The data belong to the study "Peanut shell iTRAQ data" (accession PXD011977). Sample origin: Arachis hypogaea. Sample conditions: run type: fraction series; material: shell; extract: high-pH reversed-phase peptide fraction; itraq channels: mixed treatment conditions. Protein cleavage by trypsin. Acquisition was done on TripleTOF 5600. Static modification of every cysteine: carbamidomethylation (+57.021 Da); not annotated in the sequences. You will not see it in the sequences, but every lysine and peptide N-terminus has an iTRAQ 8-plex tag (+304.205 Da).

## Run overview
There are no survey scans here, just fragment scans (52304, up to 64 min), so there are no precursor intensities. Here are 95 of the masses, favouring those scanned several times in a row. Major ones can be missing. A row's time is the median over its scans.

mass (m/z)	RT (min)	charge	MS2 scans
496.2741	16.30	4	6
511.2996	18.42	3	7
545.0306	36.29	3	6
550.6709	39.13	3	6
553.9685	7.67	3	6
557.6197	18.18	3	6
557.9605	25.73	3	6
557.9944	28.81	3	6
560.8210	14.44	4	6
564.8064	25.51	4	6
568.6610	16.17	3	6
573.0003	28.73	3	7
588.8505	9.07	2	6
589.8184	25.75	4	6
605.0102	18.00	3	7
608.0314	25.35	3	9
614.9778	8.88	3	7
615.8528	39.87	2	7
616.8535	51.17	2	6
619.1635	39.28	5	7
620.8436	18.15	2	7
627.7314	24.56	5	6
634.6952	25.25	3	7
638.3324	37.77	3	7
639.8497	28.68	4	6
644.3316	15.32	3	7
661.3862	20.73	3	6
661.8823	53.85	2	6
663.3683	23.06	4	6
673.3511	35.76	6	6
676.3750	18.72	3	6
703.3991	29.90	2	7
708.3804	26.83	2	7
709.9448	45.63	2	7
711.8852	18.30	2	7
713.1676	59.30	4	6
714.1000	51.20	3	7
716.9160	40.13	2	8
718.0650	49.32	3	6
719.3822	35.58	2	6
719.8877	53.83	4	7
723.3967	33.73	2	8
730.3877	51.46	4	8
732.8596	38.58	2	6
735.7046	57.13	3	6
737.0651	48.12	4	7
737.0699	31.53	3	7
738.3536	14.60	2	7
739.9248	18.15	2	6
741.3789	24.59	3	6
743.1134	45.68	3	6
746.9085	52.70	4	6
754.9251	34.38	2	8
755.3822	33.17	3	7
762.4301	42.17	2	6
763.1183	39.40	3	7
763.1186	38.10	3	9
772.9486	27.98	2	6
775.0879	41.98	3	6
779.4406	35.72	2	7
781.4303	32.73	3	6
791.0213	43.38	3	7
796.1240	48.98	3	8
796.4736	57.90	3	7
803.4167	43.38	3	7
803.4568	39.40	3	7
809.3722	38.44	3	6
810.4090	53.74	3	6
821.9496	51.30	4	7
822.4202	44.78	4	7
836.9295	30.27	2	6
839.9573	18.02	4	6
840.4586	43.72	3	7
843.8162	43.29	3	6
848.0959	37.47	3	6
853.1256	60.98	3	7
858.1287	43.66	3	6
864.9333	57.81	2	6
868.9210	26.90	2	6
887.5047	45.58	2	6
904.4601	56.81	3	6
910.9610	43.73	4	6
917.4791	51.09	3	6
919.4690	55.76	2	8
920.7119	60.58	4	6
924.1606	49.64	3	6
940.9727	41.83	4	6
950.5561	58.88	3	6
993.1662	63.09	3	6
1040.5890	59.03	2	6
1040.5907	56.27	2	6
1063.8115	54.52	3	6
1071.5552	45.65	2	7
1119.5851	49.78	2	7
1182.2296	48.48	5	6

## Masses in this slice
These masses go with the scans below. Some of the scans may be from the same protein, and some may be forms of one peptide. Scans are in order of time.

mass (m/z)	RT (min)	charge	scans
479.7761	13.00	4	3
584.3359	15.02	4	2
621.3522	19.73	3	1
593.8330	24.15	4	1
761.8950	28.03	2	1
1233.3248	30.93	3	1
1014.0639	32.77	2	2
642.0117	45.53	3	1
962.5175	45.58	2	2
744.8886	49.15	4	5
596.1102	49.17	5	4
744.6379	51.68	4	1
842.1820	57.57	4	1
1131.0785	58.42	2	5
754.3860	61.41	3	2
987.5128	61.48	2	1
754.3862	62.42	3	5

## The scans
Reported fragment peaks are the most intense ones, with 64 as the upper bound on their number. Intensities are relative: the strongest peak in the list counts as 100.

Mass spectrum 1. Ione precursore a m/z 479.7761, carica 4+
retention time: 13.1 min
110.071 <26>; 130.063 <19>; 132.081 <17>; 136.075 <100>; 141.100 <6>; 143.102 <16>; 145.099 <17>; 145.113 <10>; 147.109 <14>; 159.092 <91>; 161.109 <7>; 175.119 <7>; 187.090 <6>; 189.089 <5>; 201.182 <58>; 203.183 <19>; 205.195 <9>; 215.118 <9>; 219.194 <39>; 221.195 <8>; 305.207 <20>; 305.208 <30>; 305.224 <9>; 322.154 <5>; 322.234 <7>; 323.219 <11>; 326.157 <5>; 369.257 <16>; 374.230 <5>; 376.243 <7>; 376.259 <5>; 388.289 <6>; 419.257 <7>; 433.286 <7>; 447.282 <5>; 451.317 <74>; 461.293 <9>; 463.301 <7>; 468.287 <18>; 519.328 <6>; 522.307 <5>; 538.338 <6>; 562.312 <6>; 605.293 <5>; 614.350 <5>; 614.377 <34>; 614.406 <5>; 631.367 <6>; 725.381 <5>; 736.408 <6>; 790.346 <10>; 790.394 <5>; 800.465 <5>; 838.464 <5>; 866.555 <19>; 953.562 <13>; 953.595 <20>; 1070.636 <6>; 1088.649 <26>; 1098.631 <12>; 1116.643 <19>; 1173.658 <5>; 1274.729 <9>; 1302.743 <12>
ID: KESYWYK [medium, 80%]; alternatively other [very low, 20%]
Source protein: Photosystem I reaction center subunit IV A (Ahy_A02g008241, A0A445EE04), if the peptide is right
Assignments: 451.32: y1 | 614.38: y2 | 800.47: y3 | 369.26: b1^2+ | 866.56: b2 | 953.60: b3 | 1116.64: b4 | 1302.74: b5 | 468.29: b3-H2O^2+ | 1098.63: b4-H2O | 1088.65: a4 | 1274.73: a5 | 136.08: imm(Y) | 159.09: imm(W)

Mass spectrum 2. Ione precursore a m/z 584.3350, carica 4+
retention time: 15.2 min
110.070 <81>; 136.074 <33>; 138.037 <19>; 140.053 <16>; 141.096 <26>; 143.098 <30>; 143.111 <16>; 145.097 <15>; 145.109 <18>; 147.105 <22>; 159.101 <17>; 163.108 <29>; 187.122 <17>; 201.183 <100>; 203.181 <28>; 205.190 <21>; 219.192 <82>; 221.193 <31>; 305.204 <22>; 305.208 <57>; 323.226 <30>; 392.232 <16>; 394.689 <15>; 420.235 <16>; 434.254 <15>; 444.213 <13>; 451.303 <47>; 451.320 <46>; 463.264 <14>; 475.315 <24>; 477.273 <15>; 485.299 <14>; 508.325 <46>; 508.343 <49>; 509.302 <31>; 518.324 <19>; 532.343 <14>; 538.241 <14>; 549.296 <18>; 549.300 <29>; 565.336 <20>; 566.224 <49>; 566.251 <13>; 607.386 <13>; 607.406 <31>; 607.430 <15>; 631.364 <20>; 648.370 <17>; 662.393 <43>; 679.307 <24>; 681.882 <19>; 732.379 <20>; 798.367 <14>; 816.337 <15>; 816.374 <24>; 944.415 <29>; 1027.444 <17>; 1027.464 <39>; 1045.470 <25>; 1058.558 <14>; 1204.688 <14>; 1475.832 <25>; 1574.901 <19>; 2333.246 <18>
ID: none found

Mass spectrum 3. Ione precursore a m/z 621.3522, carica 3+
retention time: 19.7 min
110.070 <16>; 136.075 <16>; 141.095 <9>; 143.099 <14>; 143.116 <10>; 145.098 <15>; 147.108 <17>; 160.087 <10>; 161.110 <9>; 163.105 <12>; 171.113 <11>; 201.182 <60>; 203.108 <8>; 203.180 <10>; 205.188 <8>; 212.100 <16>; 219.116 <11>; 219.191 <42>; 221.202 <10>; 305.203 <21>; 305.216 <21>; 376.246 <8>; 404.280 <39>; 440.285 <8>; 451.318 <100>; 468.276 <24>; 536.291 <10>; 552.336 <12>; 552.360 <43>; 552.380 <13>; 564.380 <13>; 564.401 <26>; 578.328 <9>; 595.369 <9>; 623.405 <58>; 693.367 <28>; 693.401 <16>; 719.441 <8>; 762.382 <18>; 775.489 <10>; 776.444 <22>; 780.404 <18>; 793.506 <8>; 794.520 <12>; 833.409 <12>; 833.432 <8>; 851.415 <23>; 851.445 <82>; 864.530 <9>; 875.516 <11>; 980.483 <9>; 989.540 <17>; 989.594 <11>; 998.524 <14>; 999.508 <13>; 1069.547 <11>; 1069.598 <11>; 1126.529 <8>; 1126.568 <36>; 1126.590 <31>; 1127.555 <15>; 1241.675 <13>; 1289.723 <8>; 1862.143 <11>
ID: VSSDSAFAGIATK [high, 99%]
Source protein: 26S proteasome non-ATPase regulatory subunit 5 (Ahy_B03g066161, A0A445A3B3)
Assignments: 451.32: y1 | 552.36: y2 | 623.41: y3 | 793.51: y5 | 864.53: y6 | 404.28: b1 | 693.37: b4 | 780.40: b5 | 851.45: b6 | 998.52: b7 | 1069.55: b8 | 1126.57: b9 | 775.49: y5-H2O | 762.38: b5-H2O | 833.43: b6-H2O | 980.48: b7-H2O | 143.12: int. GI-CO | 171.11: int. GI

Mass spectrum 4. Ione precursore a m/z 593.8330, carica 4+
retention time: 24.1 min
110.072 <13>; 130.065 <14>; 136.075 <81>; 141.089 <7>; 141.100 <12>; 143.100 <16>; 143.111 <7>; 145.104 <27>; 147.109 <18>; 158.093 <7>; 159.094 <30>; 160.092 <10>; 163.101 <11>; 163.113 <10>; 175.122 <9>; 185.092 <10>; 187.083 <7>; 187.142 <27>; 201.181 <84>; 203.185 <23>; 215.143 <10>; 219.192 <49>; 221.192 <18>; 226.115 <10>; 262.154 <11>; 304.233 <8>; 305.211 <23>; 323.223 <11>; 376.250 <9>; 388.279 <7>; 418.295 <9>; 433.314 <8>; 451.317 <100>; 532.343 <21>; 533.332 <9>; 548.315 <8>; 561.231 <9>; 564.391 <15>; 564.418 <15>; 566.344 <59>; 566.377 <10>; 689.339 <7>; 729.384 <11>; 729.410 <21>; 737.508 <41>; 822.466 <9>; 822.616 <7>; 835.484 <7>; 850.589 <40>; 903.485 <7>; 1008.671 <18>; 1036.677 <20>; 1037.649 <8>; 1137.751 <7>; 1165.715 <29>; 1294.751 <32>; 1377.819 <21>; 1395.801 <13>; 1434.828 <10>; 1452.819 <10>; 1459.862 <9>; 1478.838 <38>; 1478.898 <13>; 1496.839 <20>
ID: KLWEETTFYDK [high, 99%]
Source protein: Lil3 protein (Ahy_Scaffold1g107066, A0A444WUB3)
Assignments: 451.32: y1 | 566.34: y2 | 729.41: y3 | 737.51: b1 | 850.59: b2 | 1036.68: b3 | 1165.72: b4 | 1294.75: b5 | 1395.80: b6 | 1496.84: b7 | 822.47: b8^2+ | 1377.82: b6-H2O | 1478.84: b7-H2O | 822.62: a2 | 1008.67: a3 | 136.08: imm(Y) | 159.09: imm(W) | 305.21: intact tag

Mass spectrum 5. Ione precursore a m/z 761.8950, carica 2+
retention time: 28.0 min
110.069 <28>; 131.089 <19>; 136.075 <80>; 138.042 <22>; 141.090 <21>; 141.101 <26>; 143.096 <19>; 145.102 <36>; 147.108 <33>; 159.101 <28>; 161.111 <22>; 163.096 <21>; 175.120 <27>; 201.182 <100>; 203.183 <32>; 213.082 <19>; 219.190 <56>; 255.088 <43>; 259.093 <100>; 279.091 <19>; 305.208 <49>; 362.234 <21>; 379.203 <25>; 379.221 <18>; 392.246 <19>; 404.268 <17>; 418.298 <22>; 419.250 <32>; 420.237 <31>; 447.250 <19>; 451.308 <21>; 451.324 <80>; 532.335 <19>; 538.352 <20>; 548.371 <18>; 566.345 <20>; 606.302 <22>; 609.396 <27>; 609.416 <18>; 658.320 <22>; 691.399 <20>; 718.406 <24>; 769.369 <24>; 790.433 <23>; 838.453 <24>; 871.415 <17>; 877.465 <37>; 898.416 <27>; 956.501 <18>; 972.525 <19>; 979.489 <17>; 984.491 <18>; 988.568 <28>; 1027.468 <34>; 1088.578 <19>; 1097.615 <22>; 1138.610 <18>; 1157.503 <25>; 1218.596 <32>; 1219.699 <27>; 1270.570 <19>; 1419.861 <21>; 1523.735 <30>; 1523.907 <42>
ID: none found

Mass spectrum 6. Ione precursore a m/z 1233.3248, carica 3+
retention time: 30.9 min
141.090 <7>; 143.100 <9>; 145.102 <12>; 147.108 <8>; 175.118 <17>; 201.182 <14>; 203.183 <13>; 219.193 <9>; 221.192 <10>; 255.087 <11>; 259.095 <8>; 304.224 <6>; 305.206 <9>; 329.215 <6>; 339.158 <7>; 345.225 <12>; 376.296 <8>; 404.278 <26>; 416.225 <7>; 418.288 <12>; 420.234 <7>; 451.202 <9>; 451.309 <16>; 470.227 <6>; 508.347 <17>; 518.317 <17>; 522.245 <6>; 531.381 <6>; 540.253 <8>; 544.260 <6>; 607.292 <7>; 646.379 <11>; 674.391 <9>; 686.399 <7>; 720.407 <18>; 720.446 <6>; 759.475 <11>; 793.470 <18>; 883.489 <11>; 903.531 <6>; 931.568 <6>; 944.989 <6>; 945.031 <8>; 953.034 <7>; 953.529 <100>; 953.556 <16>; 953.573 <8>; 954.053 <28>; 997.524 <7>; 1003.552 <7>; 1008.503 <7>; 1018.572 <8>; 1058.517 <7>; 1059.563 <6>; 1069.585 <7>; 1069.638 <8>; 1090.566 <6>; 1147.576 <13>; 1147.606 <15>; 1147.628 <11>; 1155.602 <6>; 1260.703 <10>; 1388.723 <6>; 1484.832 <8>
ID: no reliable match

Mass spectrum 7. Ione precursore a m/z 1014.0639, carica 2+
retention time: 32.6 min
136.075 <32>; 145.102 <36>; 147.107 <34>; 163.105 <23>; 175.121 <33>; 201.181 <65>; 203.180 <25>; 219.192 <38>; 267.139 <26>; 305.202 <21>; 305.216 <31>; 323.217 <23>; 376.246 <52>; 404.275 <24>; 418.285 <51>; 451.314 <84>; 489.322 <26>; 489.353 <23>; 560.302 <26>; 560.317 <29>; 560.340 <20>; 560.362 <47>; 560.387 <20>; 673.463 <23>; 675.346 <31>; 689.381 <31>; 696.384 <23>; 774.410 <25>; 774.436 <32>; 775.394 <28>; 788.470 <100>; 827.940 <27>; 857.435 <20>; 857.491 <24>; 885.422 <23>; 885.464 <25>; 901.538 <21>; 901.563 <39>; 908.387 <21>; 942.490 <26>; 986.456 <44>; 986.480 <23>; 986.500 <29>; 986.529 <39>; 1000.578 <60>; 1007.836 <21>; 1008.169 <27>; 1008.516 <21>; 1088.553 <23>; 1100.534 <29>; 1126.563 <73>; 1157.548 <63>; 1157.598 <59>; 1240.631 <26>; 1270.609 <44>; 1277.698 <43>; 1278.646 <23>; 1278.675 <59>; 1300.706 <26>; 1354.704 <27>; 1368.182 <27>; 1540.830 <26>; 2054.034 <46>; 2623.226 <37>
ID: ALAIDLPGN(deam)GFSDK [low, 45%]; alternatively other [low, 55%]
Source protein: AB hydrolase-1 domain-containing protein (Ahy_A06g027397, A0A445CNK0), if the peptide is right
Assignments: 451.31: y1 | 1126.56: y8 | 1354.70: y10 | 376.25: b1 | 489.32: b2 | 560.36: b3 | 673.46: b4 | 788.47: b5 | 901.56: b6

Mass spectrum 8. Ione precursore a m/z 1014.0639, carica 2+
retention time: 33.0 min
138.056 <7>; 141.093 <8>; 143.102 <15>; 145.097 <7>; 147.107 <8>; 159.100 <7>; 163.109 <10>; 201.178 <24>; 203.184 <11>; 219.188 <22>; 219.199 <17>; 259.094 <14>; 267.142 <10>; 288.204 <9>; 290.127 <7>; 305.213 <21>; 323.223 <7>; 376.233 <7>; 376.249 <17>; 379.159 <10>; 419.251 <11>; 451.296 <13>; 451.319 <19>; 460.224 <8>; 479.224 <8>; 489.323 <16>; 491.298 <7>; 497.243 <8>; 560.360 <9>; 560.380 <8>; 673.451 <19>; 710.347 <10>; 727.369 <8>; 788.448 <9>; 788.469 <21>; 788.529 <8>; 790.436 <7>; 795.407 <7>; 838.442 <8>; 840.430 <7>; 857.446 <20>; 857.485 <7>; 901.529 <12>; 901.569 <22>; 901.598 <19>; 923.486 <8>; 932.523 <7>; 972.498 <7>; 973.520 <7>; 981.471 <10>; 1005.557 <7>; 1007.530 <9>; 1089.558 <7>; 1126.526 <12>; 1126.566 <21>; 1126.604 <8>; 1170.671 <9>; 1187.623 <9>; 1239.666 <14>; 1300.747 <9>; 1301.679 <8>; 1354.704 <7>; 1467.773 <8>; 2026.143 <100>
ID: ALAIDLPGN(deam)GFSDK [high, 99%]
Source protein: AB hydrolase-1 domain-containing protein (Ahy_A06g027397, A0A445CNK0)
Assignments: 451.32: y1 | 972.50: y6 | 1126.57: y8 | 1239.67: y9 | 1354.70: y10 | 1467.77: y11 | 376.25: b1 | 560.38: b3 | 673.45: b4 | 788.47: b5 | 901.57: b6 | 1170.67: b9 | 840.43: y5-NH3 | 1005.56: parent-NH3^2+ | 305.21: intact tag

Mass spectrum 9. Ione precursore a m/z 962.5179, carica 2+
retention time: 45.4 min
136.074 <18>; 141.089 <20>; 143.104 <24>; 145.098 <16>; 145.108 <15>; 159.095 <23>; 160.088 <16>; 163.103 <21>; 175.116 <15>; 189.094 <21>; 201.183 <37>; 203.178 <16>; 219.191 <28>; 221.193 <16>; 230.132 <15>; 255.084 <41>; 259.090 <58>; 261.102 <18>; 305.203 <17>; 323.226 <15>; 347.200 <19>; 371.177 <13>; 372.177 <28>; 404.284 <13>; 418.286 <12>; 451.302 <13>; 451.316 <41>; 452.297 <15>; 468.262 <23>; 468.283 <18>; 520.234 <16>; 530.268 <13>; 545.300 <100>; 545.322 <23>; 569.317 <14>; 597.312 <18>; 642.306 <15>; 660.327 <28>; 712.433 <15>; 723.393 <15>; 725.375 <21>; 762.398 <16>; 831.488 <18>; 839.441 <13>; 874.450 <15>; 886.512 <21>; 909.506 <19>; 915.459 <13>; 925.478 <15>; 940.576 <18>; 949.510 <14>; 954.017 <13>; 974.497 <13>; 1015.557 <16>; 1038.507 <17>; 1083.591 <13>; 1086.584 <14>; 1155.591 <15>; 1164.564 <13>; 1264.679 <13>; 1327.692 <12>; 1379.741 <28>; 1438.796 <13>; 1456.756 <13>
ID: YEQIAELLN(deam)GIAER [high, 99%]
Source protein: Glutamate--cysteine ligase, chloroplastic (Ahy_A03g012574, A0A445DTW0)
Assignments: 175.12: y1 | 545.30: y5 | 660.33: y6 | 886.51: y8 | 1015.56: y9 | 1086.58: y10 | 1456.76: y13 | 468.28: b1 | 597.31: b2 | 725.38: b3 | 909.51: b5 | 1379.74: b9 | 569.32: a2 | 954.02: parent-NH3^2+ | 136.07: imm(Y)

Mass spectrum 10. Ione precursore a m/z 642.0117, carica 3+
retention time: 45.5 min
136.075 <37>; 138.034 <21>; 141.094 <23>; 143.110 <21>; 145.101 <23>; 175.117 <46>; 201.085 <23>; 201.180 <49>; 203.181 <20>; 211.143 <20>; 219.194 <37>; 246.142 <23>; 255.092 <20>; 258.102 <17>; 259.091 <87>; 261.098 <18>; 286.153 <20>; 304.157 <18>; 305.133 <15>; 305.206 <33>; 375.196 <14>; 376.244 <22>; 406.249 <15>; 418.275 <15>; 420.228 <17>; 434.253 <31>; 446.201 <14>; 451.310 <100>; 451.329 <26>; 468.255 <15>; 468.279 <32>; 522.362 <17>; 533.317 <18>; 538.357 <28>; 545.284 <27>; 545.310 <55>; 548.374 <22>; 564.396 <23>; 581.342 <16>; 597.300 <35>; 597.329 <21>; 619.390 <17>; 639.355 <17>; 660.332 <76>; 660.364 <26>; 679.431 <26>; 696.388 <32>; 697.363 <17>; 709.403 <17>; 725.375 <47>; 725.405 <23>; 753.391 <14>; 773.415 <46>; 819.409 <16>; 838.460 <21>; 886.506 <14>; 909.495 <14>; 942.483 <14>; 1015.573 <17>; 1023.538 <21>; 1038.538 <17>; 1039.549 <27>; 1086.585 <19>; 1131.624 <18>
The same neutral mass as scan 9, at another charge and at about the same time. Shared peaks include that scan's b1, b3, b5, y1, y5, y6, y8 and y10.
ID: YEQIAELLN(deam)GIAER [high, 99%]
Source protein: Glutamate--cysteine ligase, chloroplastic (Ahy_A03g012574, A0A445DTW0)
Assignments: 175.12: y1 | 304.16: y2 | 375.20: y3 | 545.31: y5 | 660.33: y6 | 773.42: y7 | 886.51: y8 | 1086.59: y10 | 468.28: b1 | 597.33: b2 | 725.38: b3 | 838.46: b4 | 909.50: b5 | 1038.54: b6 | 286.15: y2-H2O | 136.08: imm(Y)

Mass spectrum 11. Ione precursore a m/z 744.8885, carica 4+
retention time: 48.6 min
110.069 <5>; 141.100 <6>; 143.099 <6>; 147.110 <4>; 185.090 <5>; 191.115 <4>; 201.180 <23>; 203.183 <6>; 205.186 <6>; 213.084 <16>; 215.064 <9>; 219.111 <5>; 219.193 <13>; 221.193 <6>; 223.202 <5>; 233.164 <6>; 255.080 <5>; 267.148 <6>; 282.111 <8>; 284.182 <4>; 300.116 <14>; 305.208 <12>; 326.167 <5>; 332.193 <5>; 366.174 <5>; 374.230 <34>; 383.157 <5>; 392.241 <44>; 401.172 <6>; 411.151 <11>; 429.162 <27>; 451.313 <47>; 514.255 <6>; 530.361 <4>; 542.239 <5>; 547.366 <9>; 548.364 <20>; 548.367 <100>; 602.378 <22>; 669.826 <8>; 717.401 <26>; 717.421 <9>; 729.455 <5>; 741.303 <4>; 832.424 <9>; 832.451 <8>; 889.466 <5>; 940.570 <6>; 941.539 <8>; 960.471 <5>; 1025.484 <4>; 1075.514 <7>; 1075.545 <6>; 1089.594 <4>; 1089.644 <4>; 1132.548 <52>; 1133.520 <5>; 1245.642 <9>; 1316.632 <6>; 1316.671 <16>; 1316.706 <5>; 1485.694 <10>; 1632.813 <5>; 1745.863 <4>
ID: SNPQSEQGLAEFETEIEMLSK isolated at M+1 [low, 45%]; alternatively other [low, 55%]
Source protein: Protein kinase domain-containing protein (Ahy_B04g069870, A0A444ZDT3), if the peptide is right
Assignments: 451.31: y1 | 392.24: b1 | 1075.55: b7 | 1132.55: b8 | 1245.64: b9 | 1316.67: b10

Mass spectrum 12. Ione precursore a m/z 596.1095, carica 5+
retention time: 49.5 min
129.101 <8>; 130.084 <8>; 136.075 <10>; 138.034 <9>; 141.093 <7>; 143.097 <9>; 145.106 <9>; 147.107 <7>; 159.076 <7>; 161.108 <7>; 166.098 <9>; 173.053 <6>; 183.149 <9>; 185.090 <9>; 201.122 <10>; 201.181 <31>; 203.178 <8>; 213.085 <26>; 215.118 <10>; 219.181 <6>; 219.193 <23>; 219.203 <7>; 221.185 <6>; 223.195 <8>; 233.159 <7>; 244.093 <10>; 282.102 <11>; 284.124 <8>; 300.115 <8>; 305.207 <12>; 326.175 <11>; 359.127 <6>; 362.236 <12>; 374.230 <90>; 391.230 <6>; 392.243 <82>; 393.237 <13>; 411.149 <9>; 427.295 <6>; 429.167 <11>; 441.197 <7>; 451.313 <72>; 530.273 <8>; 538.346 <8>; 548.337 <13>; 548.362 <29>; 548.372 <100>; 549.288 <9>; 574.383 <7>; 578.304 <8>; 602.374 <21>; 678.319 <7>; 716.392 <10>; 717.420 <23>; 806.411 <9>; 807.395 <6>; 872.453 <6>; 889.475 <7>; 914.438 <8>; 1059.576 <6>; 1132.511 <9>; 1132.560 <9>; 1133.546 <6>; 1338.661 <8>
ID: SNPQSEQGLAEFETEIEMLSK isolated at M+1 [very low, 30%]; alternatively RLEADRFFTSNFNEETYTK [very low, 10%]; alternatively other [low, 60%]
The evidence is split between these peptides.
Source protein: Protein kinase domain-containing protein (Ahy_B04g069870, A0A444ZDT3), if the peptide is right
Assignments for the leading candidate: 451.31: y1 | 538.35: y2 | 392.24: b1 | 1132.56: b8

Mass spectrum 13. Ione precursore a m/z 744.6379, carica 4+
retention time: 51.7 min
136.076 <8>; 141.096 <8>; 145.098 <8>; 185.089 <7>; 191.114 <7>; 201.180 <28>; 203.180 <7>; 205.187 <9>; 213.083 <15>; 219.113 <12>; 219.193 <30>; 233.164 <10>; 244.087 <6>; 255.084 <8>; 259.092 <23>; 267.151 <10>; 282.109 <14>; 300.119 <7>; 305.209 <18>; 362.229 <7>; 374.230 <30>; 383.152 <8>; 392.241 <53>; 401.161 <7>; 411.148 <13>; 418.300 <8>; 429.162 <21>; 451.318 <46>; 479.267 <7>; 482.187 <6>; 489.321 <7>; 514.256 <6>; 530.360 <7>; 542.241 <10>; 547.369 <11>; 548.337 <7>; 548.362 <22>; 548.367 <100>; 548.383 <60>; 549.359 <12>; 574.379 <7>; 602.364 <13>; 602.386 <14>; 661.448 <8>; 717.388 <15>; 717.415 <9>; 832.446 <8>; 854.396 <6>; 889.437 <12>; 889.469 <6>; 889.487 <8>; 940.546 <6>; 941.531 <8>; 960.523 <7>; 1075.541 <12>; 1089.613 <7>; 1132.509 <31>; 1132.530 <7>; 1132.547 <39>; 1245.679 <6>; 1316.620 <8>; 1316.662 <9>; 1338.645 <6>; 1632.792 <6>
ID: SNPQSEQGLAEFETEIEMLSK [very low, 35%]; alternatively other [medium, 65%]
Source protein: Protein kinase domain-containing protein (Ahy_B04g069870, A0A444ZDT3), if the peptide is right
Assignments: 451.32: y1 | 392.24: b1 | 1075.54: b7 | 1132.55: b8 | 1316.66: b10 | 305.21: intact tag

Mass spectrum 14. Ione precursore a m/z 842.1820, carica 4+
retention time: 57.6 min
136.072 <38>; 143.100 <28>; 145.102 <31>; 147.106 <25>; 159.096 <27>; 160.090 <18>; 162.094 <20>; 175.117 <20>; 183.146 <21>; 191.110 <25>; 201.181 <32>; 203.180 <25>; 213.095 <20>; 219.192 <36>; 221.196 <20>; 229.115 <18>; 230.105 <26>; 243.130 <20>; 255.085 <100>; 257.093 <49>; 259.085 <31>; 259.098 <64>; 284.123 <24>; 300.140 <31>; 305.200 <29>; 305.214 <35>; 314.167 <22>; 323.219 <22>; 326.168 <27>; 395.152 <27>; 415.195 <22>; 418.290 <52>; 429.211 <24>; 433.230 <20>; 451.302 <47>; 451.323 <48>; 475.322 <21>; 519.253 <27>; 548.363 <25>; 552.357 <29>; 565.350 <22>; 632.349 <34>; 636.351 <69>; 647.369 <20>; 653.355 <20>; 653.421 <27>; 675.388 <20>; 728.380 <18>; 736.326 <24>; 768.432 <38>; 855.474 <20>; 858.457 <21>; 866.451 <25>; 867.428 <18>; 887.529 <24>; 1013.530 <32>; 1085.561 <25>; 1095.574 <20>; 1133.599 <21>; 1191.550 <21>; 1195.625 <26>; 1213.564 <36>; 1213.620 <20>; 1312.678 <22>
ID: LPCLPGELPTLNDWENHLTTIFPEVR [low, 45%]; alternatively other [low, 55%]
Source protein: Glutamate--cysteine ligase, chloroplastic (Ahy_A03g012574, A0A445DTW0), if the peptide is right
Assignments: 175.12: y1 | 728.38: y12^2+ | 418.29: b1 | 675.39: b3 | 1195.63: y10-NH3 | 305.21: intact tag

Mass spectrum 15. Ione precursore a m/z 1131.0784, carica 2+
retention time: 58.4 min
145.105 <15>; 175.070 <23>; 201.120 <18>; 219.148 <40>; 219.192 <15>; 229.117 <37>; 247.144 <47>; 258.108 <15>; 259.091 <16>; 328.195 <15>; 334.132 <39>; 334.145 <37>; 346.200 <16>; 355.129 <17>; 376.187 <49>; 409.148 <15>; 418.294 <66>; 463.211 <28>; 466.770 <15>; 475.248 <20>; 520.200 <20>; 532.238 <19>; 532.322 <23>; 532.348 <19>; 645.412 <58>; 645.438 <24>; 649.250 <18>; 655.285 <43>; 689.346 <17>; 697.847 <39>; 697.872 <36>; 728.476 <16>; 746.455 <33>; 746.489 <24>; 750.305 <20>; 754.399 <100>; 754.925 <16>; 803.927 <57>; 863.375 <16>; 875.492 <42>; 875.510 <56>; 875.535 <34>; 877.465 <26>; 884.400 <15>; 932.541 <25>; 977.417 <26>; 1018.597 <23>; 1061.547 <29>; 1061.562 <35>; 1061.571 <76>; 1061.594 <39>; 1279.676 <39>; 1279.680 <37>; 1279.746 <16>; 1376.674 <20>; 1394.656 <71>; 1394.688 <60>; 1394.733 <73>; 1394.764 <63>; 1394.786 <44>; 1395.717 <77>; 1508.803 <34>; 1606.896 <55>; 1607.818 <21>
ID: LNLTEGEAFDIVFVESSS [high, 99%]
Source protein: Uncharacterized protein (Ahy_B05g074262, A0A444YYD4)
Assignments: 409.15: y4 | 655.29: y6 | 418.29: b1 | 532.35: b2 | 645.41: b3 | 746.46: b4 | 875.51: b5 | 932.54: b6 | 1061.57: b7 | 1279.68: b9 | 1394.69: b10 | 175.07: y2-H2O | 1376.67: b10-H2O | 258.11: int. GEA | 376.19: int. FDI

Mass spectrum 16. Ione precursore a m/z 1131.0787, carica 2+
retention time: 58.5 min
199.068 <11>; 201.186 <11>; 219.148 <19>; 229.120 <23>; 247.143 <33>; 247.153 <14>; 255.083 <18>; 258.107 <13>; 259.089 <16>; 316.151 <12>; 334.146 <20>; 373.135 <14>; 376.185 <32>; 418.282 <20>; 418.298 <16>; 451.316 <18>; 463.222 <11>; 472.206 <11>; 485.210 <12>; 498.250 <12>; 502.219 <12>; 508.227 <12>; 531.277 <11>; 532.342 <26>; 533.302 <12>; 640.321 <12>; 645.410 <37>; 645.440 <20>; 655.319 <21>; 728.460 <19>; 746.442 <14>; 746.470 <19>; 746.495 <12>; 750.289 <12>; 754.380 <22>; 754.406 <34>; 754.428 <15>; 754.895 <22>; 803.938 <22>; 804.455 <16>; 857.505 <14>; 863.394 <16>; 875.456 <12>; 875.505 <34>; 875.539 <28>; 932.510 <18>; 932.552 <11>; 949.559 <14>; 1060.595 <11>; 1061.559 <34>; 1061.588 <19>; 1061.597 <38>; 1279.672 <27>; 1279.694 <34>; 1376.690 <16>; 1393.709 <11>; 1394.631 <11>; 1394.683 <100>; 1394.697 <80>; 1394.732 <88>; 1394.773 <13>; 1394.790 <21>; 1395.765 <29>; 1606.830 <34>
Same precursor as scan 15 and at about the same time. Recurring here: that scan's b1, b2, b4, b5, b6, b7, b9 and b10.
ID: LNLTEGEAFDIVFVESSS [high, 99%]
Source protein: Uncharacterized protein (Ahy_B05g074262, A0A444YYD4)
Assignments: 508.23: y5 | 418.30: b1 | 532.34: b2 | 746.47: b4 | 875.51: b5 | 932.55: b6 | 1061.59: b7 | 1279.69: b9 | 1394.70: b10 | 728.46: b4-H2O | 857.51: b5-H2O | 1376.69: b10-H2O | 316.15: int. VES | 463.22: int. FVES

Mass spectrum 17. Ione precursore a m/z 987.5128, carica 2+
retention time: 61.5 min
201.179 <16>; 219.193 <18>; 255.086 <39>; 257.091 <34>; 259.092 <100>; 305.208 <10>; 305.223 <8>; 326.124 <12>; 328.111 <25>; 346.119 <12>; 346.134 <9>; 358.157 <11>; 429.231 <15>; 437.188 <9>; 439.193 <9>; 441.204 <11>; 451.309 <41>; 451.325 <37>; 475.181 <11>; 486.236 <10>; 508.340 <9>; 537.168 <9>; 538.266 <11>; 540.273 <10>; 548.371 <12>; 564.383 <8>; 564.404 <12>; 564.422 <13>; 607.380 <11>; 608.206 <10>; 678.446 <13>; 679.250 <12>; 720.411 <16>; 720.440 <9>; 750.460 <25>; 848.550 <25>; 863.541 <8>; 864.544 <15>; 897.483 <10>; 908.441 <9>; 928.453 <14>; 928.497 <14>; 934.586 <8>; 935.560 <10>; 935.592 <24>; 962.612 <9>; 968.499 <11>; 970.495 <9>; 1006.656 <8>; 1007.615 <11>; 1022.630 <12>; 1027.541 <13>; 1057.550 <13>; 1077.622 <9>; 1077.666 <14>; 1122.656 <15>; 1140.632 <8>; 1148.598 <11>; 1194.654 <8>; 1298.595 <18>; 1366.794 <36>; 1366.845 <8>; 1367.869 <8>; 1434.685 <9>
ID: unidentified

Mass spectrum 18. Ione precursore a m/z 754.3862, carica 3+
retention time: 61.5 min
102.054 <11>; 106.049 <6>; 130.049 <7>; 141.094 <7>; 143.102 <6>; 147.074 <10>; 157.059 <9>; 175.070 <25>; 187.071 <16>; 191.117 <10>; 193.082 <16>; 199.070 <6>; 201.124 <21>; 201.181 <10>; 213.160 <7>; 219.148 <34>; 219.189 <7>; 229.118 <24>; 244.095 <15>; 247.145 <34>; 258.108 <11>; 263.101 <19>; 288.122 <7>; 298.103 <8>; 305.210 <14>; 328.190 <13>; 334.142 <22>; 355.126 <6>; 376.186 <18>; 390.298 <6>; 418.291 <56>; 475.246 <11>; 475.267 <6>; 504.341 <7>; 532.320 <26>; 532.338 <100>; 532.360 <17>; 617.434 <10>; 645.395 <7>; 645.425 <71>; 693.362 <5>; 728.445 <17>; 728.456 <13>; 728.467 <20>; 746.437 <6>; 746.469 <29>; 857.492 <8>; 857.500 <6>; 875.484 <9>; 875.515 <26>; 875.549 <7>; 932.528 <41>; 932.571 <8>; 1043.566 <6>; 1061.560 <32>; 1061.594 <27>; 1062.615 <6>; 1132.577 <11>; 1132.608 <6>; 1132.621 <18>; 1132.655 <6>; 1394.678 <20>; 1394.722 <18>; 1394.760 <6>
The same neutral mass as scan 15, in a different charge state, but 3 min later. Shared peaks include scan 15's b1, b2, b3, b4, b5, b6 and b7.
ID: LNLTEGEAFDIVFVESSS [high, 99%]
Source protein: Uncharacterized protein (Ahy_B05g074262, A0A444YYD4)
Assignments: 106.05: y1 | 193.08: y2 | 418.29: b1 | 532.34: b2 | 645.43: b3 | 746.47: b4 | 875.52: b5 | 932.53: b6 | 1061.59: b7 | 1132.62: b8 | 1394.72: b10 | 175.07: y2-H2O | 728.46: b4-H2O | 857.50: b5-H2O | 1043.57: b7-H2O | 390.30: a1 | 504.34: a2 | 617.43: a3 | 187.07: int. EG | 201.12: int. DI-CO | 213.16: int. IV | 219.15: int. VF-CO | 229.12: int. DI | 247.15: int. VF | 258.11: int. GEA | 263.10: int. FD | 328.19: int. DIV | 334.14: int. AFD | 376.19: int. FDI | 102.05: imm(E) | 305.21: intact tag

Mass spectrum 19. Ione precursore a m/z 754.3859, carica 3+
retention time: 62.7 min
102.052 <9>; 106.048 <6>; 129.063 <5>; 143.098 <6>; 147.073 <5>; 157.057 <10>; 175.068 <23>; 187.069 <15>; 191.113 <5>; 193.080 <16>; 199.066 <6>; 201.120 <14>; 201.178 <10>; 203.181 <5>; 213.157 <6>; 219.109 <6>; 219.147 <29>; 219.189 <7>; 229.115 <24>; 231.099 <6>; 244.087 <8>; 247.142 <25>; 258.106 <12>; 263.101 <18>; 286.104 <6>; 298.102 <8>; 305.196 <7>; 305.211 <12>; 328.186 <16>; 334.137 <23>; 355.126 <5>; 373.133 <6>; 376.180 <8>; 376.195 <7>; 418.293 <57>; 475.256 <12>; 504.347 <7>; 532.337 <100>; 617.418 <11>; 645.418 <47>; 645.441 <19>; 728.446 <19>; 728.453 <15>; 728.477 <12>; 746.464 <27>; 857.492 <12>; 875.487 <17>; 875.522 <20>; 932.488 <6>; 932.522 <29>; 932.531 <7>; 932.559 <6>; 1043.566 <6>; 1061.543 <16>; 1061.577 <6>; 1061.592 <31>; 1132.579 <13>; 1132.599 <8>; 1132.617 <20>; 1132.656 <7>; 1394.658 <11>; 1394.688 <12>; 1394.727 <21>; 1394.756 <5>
Same precursor as scan 18. Shared peaks include scan 18's b4, b5, b6, b7, b8, b10, y1 and y2.
ID: LNLTEGEAFDIVFVESSS [high, 99%]
Source protein: Uncharacterized protein (Ahy_B05g074262, A0A444YYD4)
Assignments: 106.05: y1 | 193.08: y2 | 418.29: b1 | 532.34: b2 | 645.42: b3 | 746.46: b4 | 875.52: b5 | 932.53: b6 | 1061.58: b7 | 1132.62: b8 | 1394.73: b10 | 175.07: y2-H2O | 728.45: b4-H2O | 857.49: b5-H2O | 1043.57: b7-H2O | 504.35: a2 | 617.42: a3 | 187.07: int. EG | 213.16: int. IV | 219.15: int. VF-CO | 231.10: int. TE | 247.14: int. VF | 258.11: int. GEA | 263.10: int. FD | 328.19: int. DIV | 334.14: int. AFD | 475.26: int. FDIV | 305.21: intact tag

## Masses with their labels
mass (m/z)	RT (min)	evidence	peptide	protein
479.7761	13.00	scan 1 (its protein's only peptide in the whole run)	KESYWYK (uncertain)	Photosystem I reaction center subunit IV A (A0A445EE04), if the peptide is right (rests on one peptide)
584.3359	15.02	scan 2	unknown	-
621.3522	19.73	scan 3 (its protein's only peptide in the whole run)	VSSDSAFAGIATK	26S proteasome non-ATPase regulatory subunit 5 (A0A445A3B3) (rests on one peptide)
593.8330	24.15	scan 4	KLWEETTFYDK	Lil3 protein (A0A444WUB3)
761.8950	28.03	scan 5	unknown	-
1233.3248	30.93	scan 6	unknown	-
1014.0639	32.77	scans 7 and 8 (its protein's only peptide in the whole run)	ALAIDLPGN(deam)GFSDK	AB hydrolase-1 domain-containing protein (A0A445CNK0) (rests on one peptide)
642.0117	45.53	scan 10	YEQIAELLN(deam)GIAER	Glutamate--cysteine ligase, chloroplastic (A0A445DTW0)
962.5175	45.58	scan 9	YEQIAELLN(deam)GIAER	Glutamate--cysteine ligase, chloroplastic (A0A445DTW0)
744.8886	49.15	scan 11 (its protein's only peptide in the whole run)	SNPQSEQGLAEFETEIEMLSK isolated at M+1 (only a guess)	Protein kinase domain-containing protein (A0A444ZDT3), if the peptide is right (rests on one peptide)
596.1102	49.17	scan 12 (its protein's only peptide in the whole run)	SNPQSEQGLAEFETEIEMLSK isolated at M+1 (only a guess)	Protein kinase domain-containing protein (A0A444ZDT3), if the peptide is right (rests on one peptide)
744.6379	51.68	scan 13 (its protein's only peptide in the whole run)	SNPQSEQGLAEFETEIEMLSK (only a guess)	Protein kinase domain-containing protein (A0A444ZDT3), if the peptide is right (rests on one peptide)
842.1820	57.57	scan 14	LPCLPGELPTLNDWENHLTTIFPEVR (only a guess)	Glutamate--cysteine ligase, chloroplastic (A0A445DTW0), if the peptide is right
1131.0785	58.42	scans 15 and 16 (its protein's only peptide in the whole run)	LNLTEGEAFDIVFVESSS	Uncharacterized protein (A0A444YYD4) (rests on one peptide)
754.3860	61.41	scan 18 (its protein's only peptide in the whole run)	LNLTEGEAFDIVFVESSS	Uncharacterized protein (A0A444YYD4) (rests on one peptide)
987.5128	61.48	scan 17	unknown	-
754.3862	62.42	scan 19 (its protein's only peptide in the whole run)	LNLTEGEAFDIVFVESSS	Uncharacterized protein (A0A444YYD4) (rests on one peptide)